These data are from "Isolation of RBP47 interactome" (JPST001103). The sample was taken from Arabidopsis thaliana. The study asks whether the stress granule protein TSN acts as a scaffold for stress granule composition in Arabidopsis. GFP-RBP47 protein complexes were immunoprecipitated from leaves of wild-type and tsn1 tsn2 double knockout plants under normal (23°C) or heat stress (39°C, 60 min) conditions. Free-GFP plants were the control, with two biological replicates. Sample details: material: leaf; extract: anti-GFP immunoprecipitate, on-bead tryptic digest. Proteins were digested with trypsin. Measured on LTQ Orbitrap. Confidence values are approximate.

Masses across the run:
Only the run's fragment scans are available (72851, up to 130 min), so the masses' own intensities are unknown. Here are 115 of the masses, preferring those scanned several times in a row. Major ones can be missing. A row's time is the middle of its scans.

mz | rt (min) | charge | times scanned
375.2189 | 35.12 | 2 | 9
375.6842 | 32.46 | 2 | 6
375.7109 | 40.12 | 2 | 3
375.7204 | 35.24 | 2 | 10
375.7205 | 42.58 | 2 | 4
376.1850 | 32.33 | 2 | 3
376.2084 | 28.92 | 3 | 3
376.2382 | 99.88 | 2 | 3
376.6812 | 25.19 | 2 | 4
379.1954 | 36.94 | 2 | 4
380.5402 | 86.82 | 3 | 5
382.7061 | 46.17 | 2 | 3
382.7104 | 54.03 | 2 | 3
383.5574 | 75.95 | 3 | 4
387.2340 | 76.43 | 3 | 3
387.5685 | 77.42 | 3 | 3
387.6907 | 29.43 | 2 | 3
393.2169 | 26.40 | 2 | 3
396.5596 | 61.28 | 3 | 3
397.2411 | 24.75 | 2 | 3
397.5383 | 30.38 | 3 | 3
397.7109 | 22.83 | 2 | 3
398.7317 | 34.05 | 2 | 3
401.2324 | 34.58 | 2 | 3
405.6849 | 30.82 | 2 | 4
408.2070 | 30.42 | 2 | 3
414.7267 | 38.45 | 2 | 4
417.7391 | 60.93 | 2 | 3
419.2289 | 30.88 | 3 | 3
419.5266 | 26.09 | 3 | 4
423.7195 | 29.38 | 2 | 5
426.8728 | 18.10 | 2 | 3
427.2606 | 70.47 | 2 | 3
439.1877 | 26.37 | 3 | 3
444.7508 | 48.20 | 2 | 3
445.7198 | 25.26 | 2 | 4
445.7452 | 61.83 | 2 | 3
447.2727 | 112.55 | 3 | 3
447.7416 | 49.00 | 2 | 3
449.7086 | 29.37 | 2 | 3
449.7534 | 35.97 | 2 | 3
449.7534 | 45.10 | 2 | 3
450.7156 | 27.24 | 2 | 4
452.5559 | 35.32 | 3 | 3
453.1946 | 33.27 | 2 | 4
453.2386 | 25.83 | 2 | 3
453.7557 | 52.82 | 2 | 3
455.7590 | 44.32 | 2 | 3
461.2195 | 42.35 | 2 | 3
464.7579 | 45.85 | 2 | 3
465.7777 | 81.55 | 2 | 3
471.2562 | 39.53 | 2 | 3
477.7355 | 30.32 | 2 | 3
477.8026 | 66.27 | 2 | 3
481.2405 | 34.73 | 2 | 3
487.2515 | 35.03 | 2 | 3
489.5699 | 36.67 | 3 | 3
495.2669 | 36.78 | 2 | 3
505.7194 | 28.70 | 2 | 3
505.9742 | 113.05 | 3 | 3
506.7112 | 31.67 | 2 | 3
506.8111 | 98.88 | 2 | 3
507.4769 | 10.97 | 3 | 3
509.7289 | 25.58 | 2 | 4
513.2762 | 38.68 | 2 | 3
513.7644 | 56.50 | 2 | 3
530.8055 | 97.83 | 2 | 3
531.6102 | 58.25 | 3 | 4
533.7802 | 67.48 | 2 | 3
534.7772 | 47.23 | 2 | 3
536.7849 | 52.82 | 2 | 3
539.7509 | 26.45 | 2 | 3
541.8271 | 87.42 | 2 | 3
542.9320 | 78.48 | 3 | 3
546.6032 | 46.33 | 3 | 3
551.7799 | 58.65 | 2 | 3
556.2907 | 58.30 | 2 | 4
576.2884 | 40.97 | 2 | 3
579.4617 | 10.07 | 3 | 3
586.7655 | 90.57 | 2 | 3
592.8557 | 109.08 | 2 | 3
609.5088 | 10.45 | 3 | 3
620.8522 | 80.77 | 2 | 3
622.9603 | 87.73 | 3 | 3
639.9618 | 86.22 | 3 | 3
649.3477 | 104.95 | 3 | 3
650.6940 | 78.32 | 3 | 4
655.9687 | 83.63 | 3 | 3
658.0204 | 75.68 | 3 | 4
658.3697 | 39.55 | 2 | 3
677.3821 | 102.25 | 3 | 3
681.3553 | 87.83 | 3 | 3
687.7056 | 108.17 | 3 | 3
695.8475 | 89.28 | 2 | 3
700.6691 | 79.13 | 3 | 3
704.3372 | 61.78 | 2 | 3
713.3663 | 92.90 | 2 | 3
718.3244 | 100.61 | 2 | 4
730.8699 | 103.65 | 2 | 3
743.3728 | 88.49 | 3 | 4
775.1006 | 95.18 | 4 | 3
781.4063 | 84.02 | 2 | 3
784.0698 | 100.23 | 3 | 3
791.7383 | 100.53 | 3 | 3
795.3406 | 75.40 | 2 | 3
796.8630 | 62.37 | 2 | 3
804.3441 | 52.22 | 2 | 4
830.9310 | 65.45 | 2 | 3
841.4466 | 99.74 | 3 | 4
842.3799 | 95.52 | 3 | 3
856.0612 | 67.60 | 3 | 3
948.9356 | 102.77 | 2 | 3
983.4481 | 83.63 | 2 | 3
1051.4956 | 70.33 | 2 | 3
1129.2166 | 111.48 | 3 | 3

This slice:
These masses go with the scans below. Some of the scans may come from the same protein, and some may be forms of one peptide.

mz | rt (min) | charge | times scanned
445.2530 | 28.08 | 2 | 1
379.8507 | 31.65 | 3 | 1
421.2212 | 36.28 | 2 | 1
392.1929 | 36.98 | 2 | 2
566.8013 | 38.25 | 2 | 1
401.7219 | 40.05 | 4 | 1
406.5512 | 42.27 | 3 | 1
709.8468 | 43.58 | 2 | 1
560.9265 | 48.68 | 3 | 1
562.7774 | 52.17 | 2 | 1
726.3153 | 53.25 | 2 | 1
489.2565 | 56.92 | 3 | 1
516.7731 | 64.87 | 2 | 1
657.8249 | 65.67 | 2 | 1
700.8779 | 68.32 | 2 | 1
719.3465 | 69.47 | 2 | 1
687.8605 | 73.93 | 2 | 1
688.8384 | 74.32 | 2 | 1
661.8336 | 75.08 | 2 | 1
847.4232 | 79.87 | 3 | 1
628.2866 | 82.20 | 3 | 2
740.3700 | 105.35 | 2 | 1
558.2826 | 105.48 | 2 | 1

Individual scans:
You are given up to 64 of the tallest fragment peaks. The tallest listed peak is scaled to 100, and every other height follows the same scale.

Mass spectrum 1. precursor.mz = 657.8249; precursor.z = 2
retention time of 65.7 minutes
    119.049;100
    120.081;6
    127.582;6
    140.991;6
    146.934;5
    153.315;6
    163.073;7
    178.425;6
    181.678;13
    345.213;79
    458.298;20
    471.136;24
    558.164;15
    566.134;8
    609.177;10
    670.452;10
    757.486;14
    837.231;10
Proposed peptide: (pyro)-QDEDSSIVIPTK
ID confidence: strong
Protein: TSK-associating protein 1 (TSA1, F4ICX9)
Interpreted peaks:
345.213 y3
471.136 b4
458.298 y4
558.164 b5
757.486 y7
670.452 y6

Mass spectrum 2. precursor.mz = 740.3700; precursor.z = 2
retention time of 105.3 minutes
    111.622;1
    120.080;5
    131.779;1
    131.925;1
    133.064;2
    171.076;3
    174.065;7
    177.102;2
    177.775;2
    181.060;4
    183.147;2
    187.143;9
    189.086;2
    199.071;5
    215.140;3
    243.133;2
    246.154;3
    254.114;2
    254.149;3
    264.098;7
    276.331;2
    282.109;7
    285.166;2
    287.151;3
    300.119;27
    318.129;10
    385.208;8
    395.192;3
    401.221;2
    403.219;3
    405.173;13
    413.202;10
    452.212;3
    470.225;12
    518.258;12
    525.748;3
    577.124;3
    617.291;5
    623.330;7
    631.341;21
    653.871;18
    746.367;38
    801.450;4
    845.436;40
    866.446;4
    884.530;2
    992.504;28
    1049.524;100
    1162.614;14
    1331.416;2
Proposed peptide: ESTLGFVDLLRDD
ID confidence: very strong
Protein: Ribulose bisphosphate carboxylase large chain (rbcL, O03042)
Interpreted peaks:
1049.524 y9
845.436 y7
746.367 y6
992.504 y8
300.119 b3-H2O
631.341 y5
1162.614 y10
405.173 y3
518.258 y4
470.225 b5-H2O
318.129 b3
413.202 b4-H2O
187.143 internal TL-CO
623.330 y11-H2O(2+)
617.291 b6-H2O
120.080 imm F
199.071 b2-H2O
215.140 internal TL
189.086 a2

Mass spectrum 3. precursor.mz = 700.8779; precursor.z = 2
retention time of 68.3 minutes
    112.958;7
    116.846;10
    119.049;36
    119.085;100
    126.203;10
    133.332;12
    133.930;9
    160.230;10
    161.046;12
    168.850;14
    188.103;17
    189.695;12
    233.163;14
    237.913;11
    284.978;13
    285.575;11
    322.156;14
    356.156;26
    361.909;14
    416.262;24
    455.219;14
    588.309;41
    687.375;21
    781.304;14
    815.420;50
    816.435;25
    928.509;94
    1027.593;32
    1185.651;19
Proposed peptide: NTGTVLQVGDGIAR
ID confidence: strong
Protein: ATP synthase subunit alpha, chloroplastic (atpA, P56757)
Interpreted peaks:
928.509 y9
588.309 y6
1027.593 y10
356.156 b4-H2O
416.262 y4
687.375 y7
1185.651 y12
188.103 a2
455.219 b5-H2O

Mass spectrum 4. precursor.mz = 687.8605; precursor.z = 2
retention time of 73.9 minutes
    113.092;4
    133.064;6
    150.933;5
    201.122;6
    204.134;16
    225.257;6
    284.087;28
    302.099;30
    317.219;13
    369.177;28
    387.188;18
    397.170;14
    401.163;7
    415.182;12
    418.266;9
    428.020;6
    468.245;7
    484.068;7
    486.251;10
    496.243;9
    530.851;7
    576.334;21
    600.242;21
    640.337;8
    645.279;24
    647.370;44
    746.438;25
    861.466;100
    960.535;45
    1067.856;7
Proposed peptide: EGDLVDVAGTTIGK
ID confidence: very strong
Protein: Large ribosomal subunit protein uL3c (RPL3A, Q9SKX4)
Interpreted peaks:
861.466 y9
960.535 y10
647.370 y7
302.099 b3
284.087 b3-H2O
746.438 y8
576.334 y6
387.188 a4
204.134 y2
397.170 b4-H2O
317.219 y3
415.182 b4
496.243 b5-H2O
418.266 y4

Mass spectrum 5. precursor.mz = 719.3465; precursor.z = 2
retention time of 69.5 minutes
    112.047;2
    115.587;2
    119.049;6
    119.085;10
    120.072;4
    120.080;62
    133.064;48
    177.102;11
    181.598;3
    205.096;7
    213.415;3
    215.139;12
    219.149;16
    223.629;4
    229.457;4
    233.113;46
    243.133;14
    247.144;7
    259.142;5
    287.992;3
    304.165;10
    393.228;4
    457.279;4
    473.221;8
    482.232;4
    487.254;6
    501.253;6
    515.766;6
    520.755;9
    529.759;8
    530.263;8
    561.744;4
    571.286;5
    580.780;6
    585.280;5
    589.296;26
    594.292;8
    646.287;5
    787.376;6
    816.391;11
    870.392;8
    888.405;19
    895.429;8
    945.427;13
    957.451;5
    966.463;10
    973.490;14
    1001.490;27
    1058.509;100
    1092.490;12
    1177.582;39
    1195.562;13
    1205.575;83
Proposed peptide: LEGDRESTLGFVD
ID confidence: very strong
Protein: Ribulose bisphosphate carboxylase large chain (rbcL, O03042)
Interpreted peaks:
1058.509 b10
1205.575 b11
120.080 imm F
233.113 y2
1177.582 a11
1001.490 b9
888.405 b8
219.149 internal FV-CO
973.490 a9
243.133 b2
1195.562 y11
215.139 a2
177.102 internal GF-CO
304.165 internal GFV
520.755 b10-H2O(2+)
530.263 b10(2+) iso1
594.292 b11-H2O(2+)
870.392 b8-H2O
529.759 b10(2+)
205.096 internal GF
247.144 internal FV
501.253 b9(2+)
571.286 b5

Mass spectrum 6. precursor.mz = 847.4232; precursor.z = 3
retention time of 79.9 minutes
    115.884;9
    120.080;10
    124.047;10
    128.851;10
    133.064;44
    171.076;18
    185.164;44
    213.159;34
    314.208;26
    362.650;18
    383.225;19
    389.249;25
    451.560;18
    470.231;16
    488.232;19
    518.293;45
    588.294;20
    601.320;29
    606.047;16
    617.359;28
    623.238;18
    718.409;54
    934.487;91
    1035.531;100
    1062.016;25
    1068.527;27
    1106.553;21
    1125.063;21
Proposed peptide: VLTSPSIASSTSESSATSETVETLR
ID confidence: strong
Protein: TSK-associating protein 1 (TSA1, F4ICX9)
Interpreted peaks:
1035.531 y9
934.487 y8
718.409 y6
518.293 y4
185.164 a2
213.159 b2
617.359 y5
314.208 b3
389.249 y3
1062.016 y21-NH3(2+)
1106.553 y10
588.294 y11-H2O(2+)
383.225 b4-H2O

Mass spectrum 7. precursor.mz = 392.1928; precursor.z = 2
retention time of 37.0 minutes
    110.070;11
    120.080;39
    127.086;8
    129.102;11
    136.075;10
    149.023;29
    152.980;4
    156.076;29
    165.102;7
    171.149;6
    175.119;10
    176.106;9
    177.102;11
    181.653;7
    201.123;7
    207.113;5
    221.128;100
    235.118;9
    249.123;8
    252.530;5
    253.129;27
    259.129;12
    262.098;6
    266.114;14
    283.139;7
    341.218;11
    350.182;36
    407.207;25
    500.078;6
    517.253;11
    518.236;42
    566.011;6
Proposed peptide: TFQGPPH
ID confidence: very strong
Protein: Ribulose bisphosphate carboxylase large chain (rbcL, O03042)
Interpreted peaks:
221.128 a2
518.236 y5-NH3
120.080 imm F
350.182 y3
156.076 y1
253.129 y2
407.207 y4
110.070 imm H
235.118 y2-H2O
249.123 b2
283.139 internal QGP

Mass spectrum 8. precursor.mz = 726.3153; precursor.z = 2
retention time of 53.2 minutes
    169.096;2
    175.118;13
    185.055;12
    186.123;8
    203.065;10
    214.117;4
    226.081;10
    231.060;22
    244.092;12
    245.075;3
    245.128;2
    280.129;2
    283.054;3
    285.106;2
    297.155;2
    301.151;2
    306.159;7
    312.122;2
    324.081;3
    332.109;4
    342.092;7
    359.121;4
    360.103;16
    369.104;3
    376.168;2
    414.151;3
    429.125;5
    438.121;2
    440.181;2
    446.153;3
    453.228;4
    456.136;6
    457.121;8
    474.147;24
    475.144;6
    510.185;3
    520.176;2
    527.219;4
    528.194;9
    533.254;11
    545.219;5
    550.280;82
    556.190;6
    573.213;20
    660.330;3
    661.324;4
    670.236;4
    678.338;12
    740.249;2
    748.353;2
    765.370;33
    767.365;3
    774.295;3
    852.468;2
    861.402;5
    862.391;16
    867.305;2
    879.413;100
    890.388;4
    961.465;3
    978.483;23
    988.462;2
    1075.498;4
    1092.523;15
Proposed peptide: DDENVNSQPFMR
ID confidence: very strong
Protein: Ribulose bisphosphate carboxylase large chain (rbcL, O03042) (or a close relative)
Interpreted peaks:
879.413 y7
550.280 y4
765.370 y6
474.147 b4
978.483 y8
231.060 b2
573.213 b5
360.103 b3
862.391 y7-NH3
1092.523 y9
175.118 y1
678.338 y5
244.092 internal EN
533.254 y4-NH3
203.065 a2
226.081 internal EN-H2O
186.123 internal NV-CO
457.121 b4-NH3
306.159 y2
342.092 b3-H2O
556.190 b5-NH3
456.136 b4-H2O
861.402 y7-H2O
545.219 a5
453.228 y3
359.121 internal DEN
670.236 b6-NH3
332.109 a3
1075.498 y9-NH3
214.117 internal NV
245.075 internal DE
774.295 b7
446.153 a4
301.151 internal VNS
245.128 internal PF
376.168 internal PFM

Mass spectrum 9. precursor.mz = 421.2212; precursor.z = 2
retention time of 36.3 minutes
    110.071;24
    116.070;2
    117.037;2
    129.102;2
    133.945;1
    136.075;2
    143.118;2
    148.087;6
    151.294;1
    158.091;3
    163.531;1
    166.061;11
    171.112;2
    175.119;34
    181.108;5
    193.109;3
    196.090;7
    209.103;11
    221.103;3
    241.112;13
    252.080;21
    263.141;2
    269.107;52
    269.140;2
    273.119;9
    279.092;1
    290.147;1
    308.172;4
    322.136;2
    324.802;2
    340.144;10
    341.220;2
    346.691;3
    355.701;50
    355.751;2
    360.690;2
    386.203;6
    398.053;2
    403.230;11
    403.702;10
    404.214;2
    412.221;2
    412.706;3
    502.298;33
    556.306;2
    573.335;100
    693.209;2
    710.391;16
Proposed peptide: MHAVIDR
ID confidence: very strong
Protein: Ribulose bisphosphate carboxylase large chain (rbcL, O03042)
Interpreted peaks:
573.335 y5
269.107 b2
355.701 y6(2+)
175.119 y1
502.298 y4
110.071 imm H
710.391 y6
241.112 a2
209.103 internal HA
403.230 y3
340.144 b3
273.119 y2-NH3
386.203 y3-NH3
181.108 internal HA-CO
308.172 internal HAV
412.706 p-NH3(2+)
158.091 y1-NH3
346.691 y6-H2O(2+)
143.118 internal AV-CO
171.112 internal AV
556.306 y5-NH3
322.136 b3-H2O
290.147 y2

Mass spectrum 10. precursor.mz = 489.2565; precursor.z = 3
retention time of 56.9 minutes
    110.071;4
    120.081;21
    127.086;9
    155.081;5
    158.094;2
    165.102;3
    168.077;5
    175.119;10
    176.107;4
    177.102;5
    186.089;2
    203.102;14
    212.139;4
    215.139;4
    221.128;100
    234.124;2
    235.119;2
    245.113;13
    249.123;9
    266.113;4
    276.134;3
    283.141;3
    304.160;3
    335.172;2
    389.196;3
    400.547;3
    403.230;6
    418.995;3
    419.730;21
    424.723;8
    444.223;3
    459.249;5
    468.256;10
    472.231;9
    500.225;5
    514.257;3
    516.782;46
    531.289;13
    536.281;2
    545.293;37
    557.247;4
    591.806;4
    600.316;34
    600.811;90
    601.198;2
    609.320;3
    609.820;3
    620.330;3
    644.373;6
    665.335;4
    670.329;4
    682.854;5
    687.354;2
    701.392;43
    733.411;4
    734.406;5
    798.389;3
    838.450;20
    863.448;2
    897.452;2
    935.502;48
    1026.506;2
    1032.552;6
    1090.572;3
Relative to scan 7, this peptide measures about 682.38 Da heavier. Shared peaks include that scan's b2. Moved by the same mass: scan 7's y1 to 838.450 (y7 here), y2 to 935.502 (y8 here), y3 to 1032.552 (y9 here).
Proposed peptide: TFQGPPHGIQVER
ID confidence: very strong
Protein: Ribulose bisphosphate carboxylase large chain (rbcL, O03042)
Interpreted peaks:
221.128 a2
600.811 y11-NH3(2+)
935.502 y8
516.782 y9(2+)
701.392 y6
545.293 y10(2+)
600.316 y11-H2O(2+)
419.730 y7(2+)
120.081 imm F
838.450 y7
531.289 y4
468.256 y8(2+)
175.119 y1
249.123 b2
127.086 internal GP-CO
1032.552 y9
644.373 y5
403.230 y3
459.249 y8-H2O(2+)
155.081 internal GP
682.854 y12(2+)
110.071 imm H
609.820 y11(2+) iso1
283.141 internal QGP
514.257 y4-NH3
304.160 y2
609.320 y11(2+)
276.134 internal FQ
158.094 y1-NH3
235.119 internal PH
186.089 internal QG
536.281 y10-H2O(2+)

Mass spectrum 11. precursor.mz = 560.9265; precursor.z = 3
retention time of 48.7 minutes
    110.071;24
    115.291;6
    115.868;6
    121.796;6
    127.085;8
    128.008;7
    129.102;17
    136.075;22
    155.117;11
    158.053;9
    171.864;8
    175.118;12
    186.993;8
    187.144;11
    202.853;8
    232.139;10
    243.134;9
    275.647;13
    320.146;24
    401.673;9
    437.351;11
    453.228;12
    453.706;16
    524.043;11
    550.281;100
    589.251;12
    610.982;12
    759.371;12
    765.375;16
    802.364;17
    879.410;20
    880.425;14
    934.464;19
Against scan 8, this peptide measures about 229.14 Da heavier. The peaks in common include scan 8's y1, y3, y4, y6 and y7. Shifted by that mass: scan 8's b3 to 589.251 (b5 here), b5 to 802.364 (b7 here).
Proposed peptide: TKDDENVNSQPFMR
ID confidence: strong
Protein: Ribulose bisphosphate carboxylase large chain (rbcL, O03042) (or a close relative)
Interpreted peaks:
550.281 y4
879.410 y7
802.364 b7
765.375 y6
275.647 y4(2+)
453.228 y3
175.118 y1
589.251 b5

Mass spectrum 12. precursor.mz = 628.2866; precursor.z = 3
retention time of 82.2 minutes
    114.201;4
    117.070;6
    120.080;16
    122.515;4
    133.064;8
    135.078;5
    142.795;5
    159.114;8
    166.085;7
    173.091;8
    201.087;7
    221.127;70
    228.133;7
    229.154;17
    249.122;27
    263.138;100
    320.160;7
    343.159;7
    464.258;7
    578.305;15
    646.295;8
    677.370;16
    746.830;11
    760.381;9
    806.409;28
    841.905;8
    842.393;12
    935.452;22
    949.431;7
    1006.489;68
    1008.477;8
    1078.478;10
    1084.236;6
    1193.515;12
Proposed peptide: GGLDFTKDDENVNSQPF
ID confidence: very strong
Protein: Ribulose bisphosphate carboxylase large chain (rbcL, O03042)
Interpreted peaks:
263.138 y2
120.080 imm F
746.830 b14(2+)
1078.478 b10
646.295 b12(2+)
949.431 b9
166.085 y1
228.133 b3
343.159 b4

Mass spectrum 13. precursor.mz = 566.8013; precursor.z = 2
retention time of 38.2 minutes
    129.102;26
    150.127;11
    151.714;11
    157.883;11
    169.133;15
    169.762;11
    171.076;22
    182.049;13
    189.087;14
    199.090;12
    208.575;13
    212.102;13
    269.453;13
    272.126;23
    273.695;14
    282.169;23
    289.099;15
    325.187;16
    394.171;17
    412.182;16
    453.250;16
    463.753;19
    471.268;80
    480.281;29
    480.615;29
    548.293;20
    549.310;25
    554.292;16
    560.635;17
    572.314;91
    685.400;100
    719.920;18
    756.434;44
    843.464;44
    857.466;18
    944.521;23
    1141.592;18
Proposed peptide: STTSAITPAAGR
ID confidence: very strong
Interpreted peaks:
685.400 y7
572.314 y6
471.268 y5
756.434 y8
843.464 y9
272.126 b3-H2O
944.521 y10
171.076 b2-H2O
463.753 y10-H2O(2+)
189.087 b2

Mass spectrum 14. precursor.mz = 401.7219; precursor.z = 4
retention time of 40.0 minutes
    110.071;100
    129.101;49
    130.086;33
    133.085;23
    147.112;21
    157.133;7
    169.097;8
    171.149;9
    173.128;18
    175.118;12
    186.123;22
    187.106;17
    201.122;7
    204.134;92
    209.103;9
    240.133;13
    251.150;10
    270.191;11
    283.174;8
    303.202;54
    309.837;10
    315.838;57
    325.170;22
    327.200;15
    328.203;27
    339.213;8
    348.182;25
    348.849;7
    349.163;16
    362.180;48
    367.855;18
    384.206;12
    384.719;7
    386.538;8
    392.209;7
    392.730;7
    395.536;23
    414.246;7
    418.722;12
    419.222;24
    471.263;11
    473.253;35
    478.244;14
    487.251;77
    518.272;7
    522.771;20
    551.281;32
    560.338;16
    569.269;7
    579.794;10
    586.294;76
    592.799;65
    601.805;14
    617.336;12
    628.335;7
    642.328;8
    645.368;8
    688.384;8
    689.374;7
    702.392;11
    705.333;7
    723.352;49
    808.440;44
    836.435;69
Proposed peptide: RLSGGDHIHAGTVVGK
ID confidence: very strong
Protein: Ribulose bisphosphate carboxylase large chain (rbcL, O03042)
Interpreted peaks:
110.071 imm H
204.134 y2
487.251 b9(2+)
586.294 b6
836.435 b8
592.799 b12-H2O(2+)
303.202 y3
129.101 y1-H2O
723.352 b7
362.180 b7(2+)
808.440 a8
130.086 y1-NH3
551.281 b11(2+)
186.123 y2-H2O
325.170 b9(3+)
147.112 y1
522.771 b10(2+)
367.855 b11(3+)
173.128 internal LS-CO
187.106 y2-NH3
560.338 y6
478.244 b9-H2O(2+)
601.805 b12(2+)
418.722 b8(2+)
270.191 b2
471.263 b5
251.150 internal HI
209.103 internal HA
339.213 b3-H2O
642.328 b13-H2O(2+)
414.246 b4
569.269 b6-NH3
201.122 internal LS
384.719 y8(2+)
348.849 b10(3+)

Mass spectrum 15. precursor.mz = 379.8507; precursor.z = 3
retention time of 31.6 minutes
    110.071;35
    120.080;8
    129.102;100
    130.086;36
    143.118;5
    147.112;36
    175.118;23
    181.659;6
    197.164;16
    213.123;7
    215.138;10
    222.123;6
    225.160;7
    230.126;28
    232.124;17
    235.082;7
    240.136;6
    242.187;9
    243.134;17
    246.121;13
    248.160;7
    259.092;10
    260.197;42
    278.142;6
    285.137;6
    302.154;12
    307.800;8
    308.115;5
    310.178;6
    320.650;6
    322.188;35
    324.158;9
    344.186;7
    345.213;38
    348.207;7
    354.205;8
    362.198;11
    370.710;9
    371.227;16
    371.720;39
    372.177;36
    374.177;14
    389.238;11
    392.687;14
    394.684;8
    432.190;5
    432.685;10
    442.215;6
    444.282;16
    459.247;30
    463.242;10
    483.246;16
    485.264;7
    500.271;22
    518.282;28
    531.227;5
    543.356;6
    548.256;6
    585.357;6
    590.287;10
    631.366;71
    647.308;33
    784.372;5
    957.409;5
Proposed peptide: (pyro)-QKNHGMHFR
ID confidence: very strong
Protein: Ribulose bisphosphate carboxylase large chain (rbcL, O03042)
Interpreted peaks:
322.188 y2
110.071 imm H
647.308 y5
459.247 y3
230.126 y3(2+)
175.118 y1
392.687 y6(2+)
374.177 p-NH3(3+)
246.121 b4(2+)
590.287 y4
324.158 y5(2+)
120.080 imm F
240.136 b2
442.215 y3-NH3
548.256 b5
222.123 b2-H2O
531.227 b5-NH3
784.372 y6

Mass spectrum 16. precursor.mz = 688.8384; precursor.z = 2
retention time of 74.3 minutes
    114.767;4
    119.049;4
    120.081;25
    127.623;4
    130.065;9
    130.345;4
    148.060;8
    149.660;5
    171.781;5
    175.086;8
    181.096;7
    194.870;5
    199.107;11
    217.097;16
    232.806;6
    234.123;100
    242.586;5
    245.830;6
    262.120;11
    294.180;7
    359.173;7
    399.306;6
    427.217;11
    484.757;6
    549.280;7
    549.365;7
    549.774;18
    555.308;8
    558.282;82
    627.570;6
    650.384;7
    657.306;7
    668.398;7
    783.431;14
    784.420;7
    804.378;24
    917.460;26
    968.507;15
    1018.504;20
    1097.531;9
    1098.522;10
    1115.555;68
Proposed peptide: NFPTIDKLDGQE
ID confidence: strong
Protein: Ribulose bisphosphate carboxylase large chain (rbcL, O03042)
Interpreted peaks:
234.123 a2
558.282 y10(2+)
1115.555 y10
917.460 y8
120.081 imm F
804.378 y7
1018.504 y9
549.774 y10-NH3(2+)
199.107 internal PT
262.120 b2
427.217 internal PTID
1098.522 y10-NH3
1097.531 y10-H2O
148.060 y1
668.398 internal PTIDKL
549.280 y10-H2O(2+)
359.173 b3
181.096 internal PT-H2O

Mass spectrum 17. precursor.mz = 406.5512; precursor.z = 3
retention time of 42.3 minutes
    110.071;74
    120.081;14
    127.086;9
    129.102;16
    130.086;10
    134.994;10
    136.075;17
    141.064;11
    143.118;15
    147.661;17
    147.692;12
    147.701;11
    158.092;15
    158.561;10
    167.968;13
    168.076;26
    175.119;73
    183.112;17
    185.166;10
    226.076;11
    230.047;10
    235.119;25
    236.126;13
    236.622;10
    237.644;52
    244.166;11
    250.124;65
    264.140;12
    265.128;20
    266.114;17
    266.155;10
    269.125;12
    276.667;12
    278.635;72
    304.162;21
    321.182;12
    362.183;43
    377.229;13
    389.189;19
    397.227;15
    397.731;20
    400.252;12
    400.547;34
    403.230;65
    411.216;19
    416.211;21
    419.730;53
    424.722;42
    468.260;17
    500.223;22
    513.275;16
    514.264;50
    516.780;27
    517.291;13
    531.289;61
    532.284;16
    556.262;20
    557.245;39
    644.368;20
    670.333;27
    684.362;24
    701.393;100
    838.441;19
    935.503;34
Relative to scan 10, this peptide measures about 248.12 Da lighter. Shared peaks include that scan's y3, y4, y5, y6, y7(2+), y8, y8(2+) and y9(2+).
Proposed peptide: QGPPHGIQVER
ID confidence: very strong
Protein: Ribulose bisphosphate carboxylase large chain (rbcL, O03042)
Interpreted peaks:
701.393 y6
110.071 imm H
175.119 y1
278.635 b6-H2O(2+)
250.124 b5-H2O(2+)
403.230 y3
531.289 y4
419.730 y7(2+)
514.264 y4-NH3
362.183 b4-H2O
557.245 b6-NH3
935.503 y8
400.547 p-H2O(3+)
670.333 b7-NH3
516.780 y9(2+)
168.076 b2-H2O
235.119 internal PH
684.362 y6-NH3
500.223 b5-NH3
304.162 y2
644.368 y5
556.262 b6-H2O
265.128 b3-H2O
389.189 internal GPPH
411.216 y7-NH3(2+)
468.260 y8(2+)
266.114 b3-NH3
513.275 y4-H2O
158.092 a2

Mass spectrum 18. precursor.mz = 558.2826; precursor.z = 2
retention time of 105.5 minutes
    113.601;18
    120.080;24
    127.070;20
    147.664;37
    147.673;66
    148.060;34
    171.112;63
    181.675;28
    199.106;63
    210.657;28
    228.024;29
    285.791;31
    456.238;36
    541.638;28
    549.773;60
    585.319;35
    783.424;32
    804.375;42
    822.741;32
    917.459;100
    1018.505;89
Compared with scan 16, this peptide measures about 261.11 Da lighter. Shared peaks include scan 16's y1, y7, y8 and y9.
Proposed peptide: PTIDKLDGQE
ID confidence: very strong
Protein: Ribulose bisphosphate carboxylase large chain (rbcL, O03042)
Interpreted peaks:
917.459 y8
1018.505 y9
199.106 b2
171.112 a2
549.773 p-NH3(2+)
804.375 y7
148.060 y1
783.424 b7

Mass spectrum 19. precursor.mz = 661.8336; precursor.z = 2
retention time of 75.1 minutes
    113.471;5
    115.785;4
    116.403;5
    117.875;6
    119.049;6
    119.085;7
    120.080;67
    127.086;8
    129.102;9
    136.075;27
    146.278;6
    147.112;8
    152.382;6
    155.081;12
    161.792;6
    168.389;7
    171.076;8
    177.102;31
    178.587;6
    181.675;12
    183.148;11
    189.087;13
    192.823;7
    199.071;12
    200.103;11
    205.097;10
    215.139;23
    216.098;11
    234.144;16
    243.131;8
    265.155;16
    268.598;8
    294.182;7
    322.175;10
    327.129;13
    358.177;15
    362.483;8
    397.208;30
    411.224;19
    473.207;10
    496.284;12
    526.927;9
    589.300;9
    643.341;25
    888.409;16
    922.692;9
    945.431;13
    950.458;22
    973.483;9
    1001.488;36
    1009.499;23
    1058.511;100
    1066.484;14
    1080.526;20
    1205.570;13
Compared with scan 5, the neutral mass is about 115.03 Da lighter. The peaks in common include that scan's b2, b8, b9, b10 and b11. Moved by the same mass: scan 5's y11 to 1080.526 (y10 here).
Proposed peptide: LEGDRESTLGFV
ID confidence: moderate
Protein: Ribulose bisphosphate carboxylase large chain (rbcL, O03042), if the peptide is right
Interpreted peaks:
1058.511 b10
120.080 imm F
1001.488 b9
215.139 a2
1080.526 y10
265.155 y2
888.409 b8
1205.570 b11
322.175 y3
243.131 b2

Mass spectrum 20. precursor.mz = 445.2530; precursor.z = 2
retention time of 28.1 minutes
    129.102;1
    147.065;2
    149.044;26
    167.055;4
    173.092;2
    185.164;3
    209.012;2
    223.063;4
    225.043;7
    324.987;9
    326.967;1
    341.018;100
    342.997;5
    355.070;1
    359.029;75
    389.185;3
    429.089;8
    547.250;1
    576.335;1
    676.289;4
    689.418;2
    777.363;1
Proposed peptide: AEIDSVKK
ID confidence: strong
Interpreted peaks:
689.418 y6
173.092 a2
129.102 y1-H2O
576.335 y5

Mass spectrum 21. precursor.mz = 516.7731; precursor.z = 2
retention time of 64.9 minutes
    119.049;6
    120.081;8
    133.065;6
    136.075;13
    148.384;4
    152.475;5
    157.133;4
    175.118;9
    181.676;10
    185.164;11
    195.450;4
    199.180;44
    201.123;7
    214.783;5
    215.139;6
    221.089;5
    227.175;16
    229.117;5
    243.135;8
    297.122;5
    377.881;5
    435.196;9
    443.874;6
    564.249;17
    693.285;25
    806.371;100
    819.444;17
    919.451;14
Proposed peptide: IILEEMER
ID confidence: very strong
Protein: TSK-associating protein 1 (TSA1, F4ICX9)
Interpreted peaks:
806.371 y6
199.180 a2
693.285 y5
564.249 y4
227.175 b2
919.451 y7
435.196 y3
175.118 y1
243.135 internal LE
215.139 internal LE-CO

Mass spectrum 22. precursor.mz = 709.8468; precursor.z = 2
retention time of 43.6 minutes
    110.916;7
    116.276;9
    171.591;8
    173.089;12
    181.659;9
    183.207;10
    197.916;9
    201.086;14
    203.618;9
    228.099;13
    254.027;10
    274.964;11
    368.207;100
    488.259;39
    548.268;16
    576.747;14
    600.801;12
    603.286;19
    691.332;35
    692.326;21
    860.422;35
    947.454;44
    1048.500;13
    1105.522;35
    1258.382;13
Proposed peptide: AELGTSGSLDGQQR
ID confidence: very strong
Protein: Eukaryotic translation initiation factor 2 subunit beta (EIF2B, Q41969)
Interpreted peaks:
947.454 y9
488.259 y4
860.422 y8
1105.522 y11
603.286 y5
201.086 b2
1048.500 y10
173.089 a2
600.801 y12-H2O(2+)

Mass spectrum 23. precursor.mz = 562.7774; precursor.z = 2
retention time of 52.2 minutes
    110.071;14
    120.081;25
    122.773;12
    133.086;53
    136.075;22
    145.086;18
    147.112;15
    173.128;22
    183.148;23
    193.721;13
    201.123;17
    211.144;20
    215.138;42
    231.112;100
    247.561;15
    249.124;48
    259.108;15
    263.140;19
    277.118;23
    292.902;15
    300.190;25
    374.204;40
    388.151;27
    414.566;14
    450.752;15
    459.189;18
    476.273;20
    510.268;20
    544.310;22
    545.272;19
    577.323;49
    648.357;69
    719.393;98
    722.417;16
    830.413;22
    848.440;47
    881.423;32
Proposed peptide: EFEAATESLK
ID confidence: very strong
Protein: TSK-associating protein 1 (TSA1, F4ICX9)
Interpreted peaks:
719.393 y7
648.357 y6
577.323 y5
249.124 a2
848.440 y8
388.151 b3-H2O
120.081 imm F
277.118 b2
830.413 y8-H2O
173.128 internal SL-CO
476.273 y4
459.189 b4-H2O
201.123 internal SL
259.108 b2-H2O
147.112 y1

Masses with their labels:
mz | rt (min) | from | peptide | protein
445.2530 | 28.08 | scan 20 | AEIDSVKK | -
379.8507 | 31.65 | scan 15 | (pyro)-QKNHGMHFR | rbcL
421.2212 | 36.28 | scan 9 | MHAVIDR | rbcL
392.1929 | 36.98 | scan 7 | TFQGPPH | rbcL
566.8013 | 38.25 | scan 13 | STTSAITPAAGR | -
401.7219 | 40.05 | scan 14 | RLSGGDHIHAGTVVGK | rbcL
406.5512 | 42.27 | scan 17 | QGPPHGIQVER | rbcL
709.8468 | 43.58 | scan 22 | AELGTSGSLDGQQR | EIF2B
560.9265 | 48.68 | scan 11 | TKDDENVNSQPFMR | rbcL (or a close relative)
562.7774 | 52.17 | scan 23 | EFEAATESLK | TSA1
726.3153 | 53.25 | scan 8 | DDENVNSQPFMR | rbcL (or a close relative)
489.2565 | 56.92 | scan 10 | TFQGPPHGIQVER | rbcL
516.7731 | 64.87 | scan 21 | IILEEMER | TSA1
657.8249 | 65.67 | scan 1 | (pyro)-QDEDSSIVIPTK | TSA1
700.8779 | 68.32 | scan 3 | NTGTVLQVGDGIAR | atpA
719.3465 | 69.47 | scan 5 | LEGDRESTLGFVD | rbcL
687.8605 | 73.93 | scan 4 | EGDLVDVAGTTIGK | RPL3A
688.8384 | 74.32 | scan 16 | NFPTIDKLDGQE | rbcL
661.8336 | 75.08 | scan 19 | LEGDRESTLGFV (uncertain) | rbcL, if the peptide is right
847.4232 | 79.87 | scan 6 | VLTSPSIASSTSESSATSETVETLR | TSA1
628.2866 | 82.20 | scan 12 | GGLDFTKDDENVNSQPF | rbcL
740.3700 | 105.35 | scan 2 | ESTLGFVDLLRDD | rbcL
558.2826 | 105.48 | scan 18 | PTIDKLDGQE | rbcL

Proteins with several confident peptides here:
- Scans 1, 6, 21 and 23: 4 peptides of TSK-associating protein 1 (TSA1, F4ICX9). These scans cover residues 307-316, 449-456, 500-511 and 555-579 of its 759 residues.
- Scans 2, 5, 7, 8, 9, 10, 11, 12, 14, 15, 16, 17 and 18: 13 peptides of Ribulose bisphosphate carboxylase large chain (rbcL, O03042). These scans cover residues 147-159, 195-213, 297-312, 319-352 and 468-479 of its 479 residues. 2 of the peptides could also come from a close relative. Scan 19 may belong here too.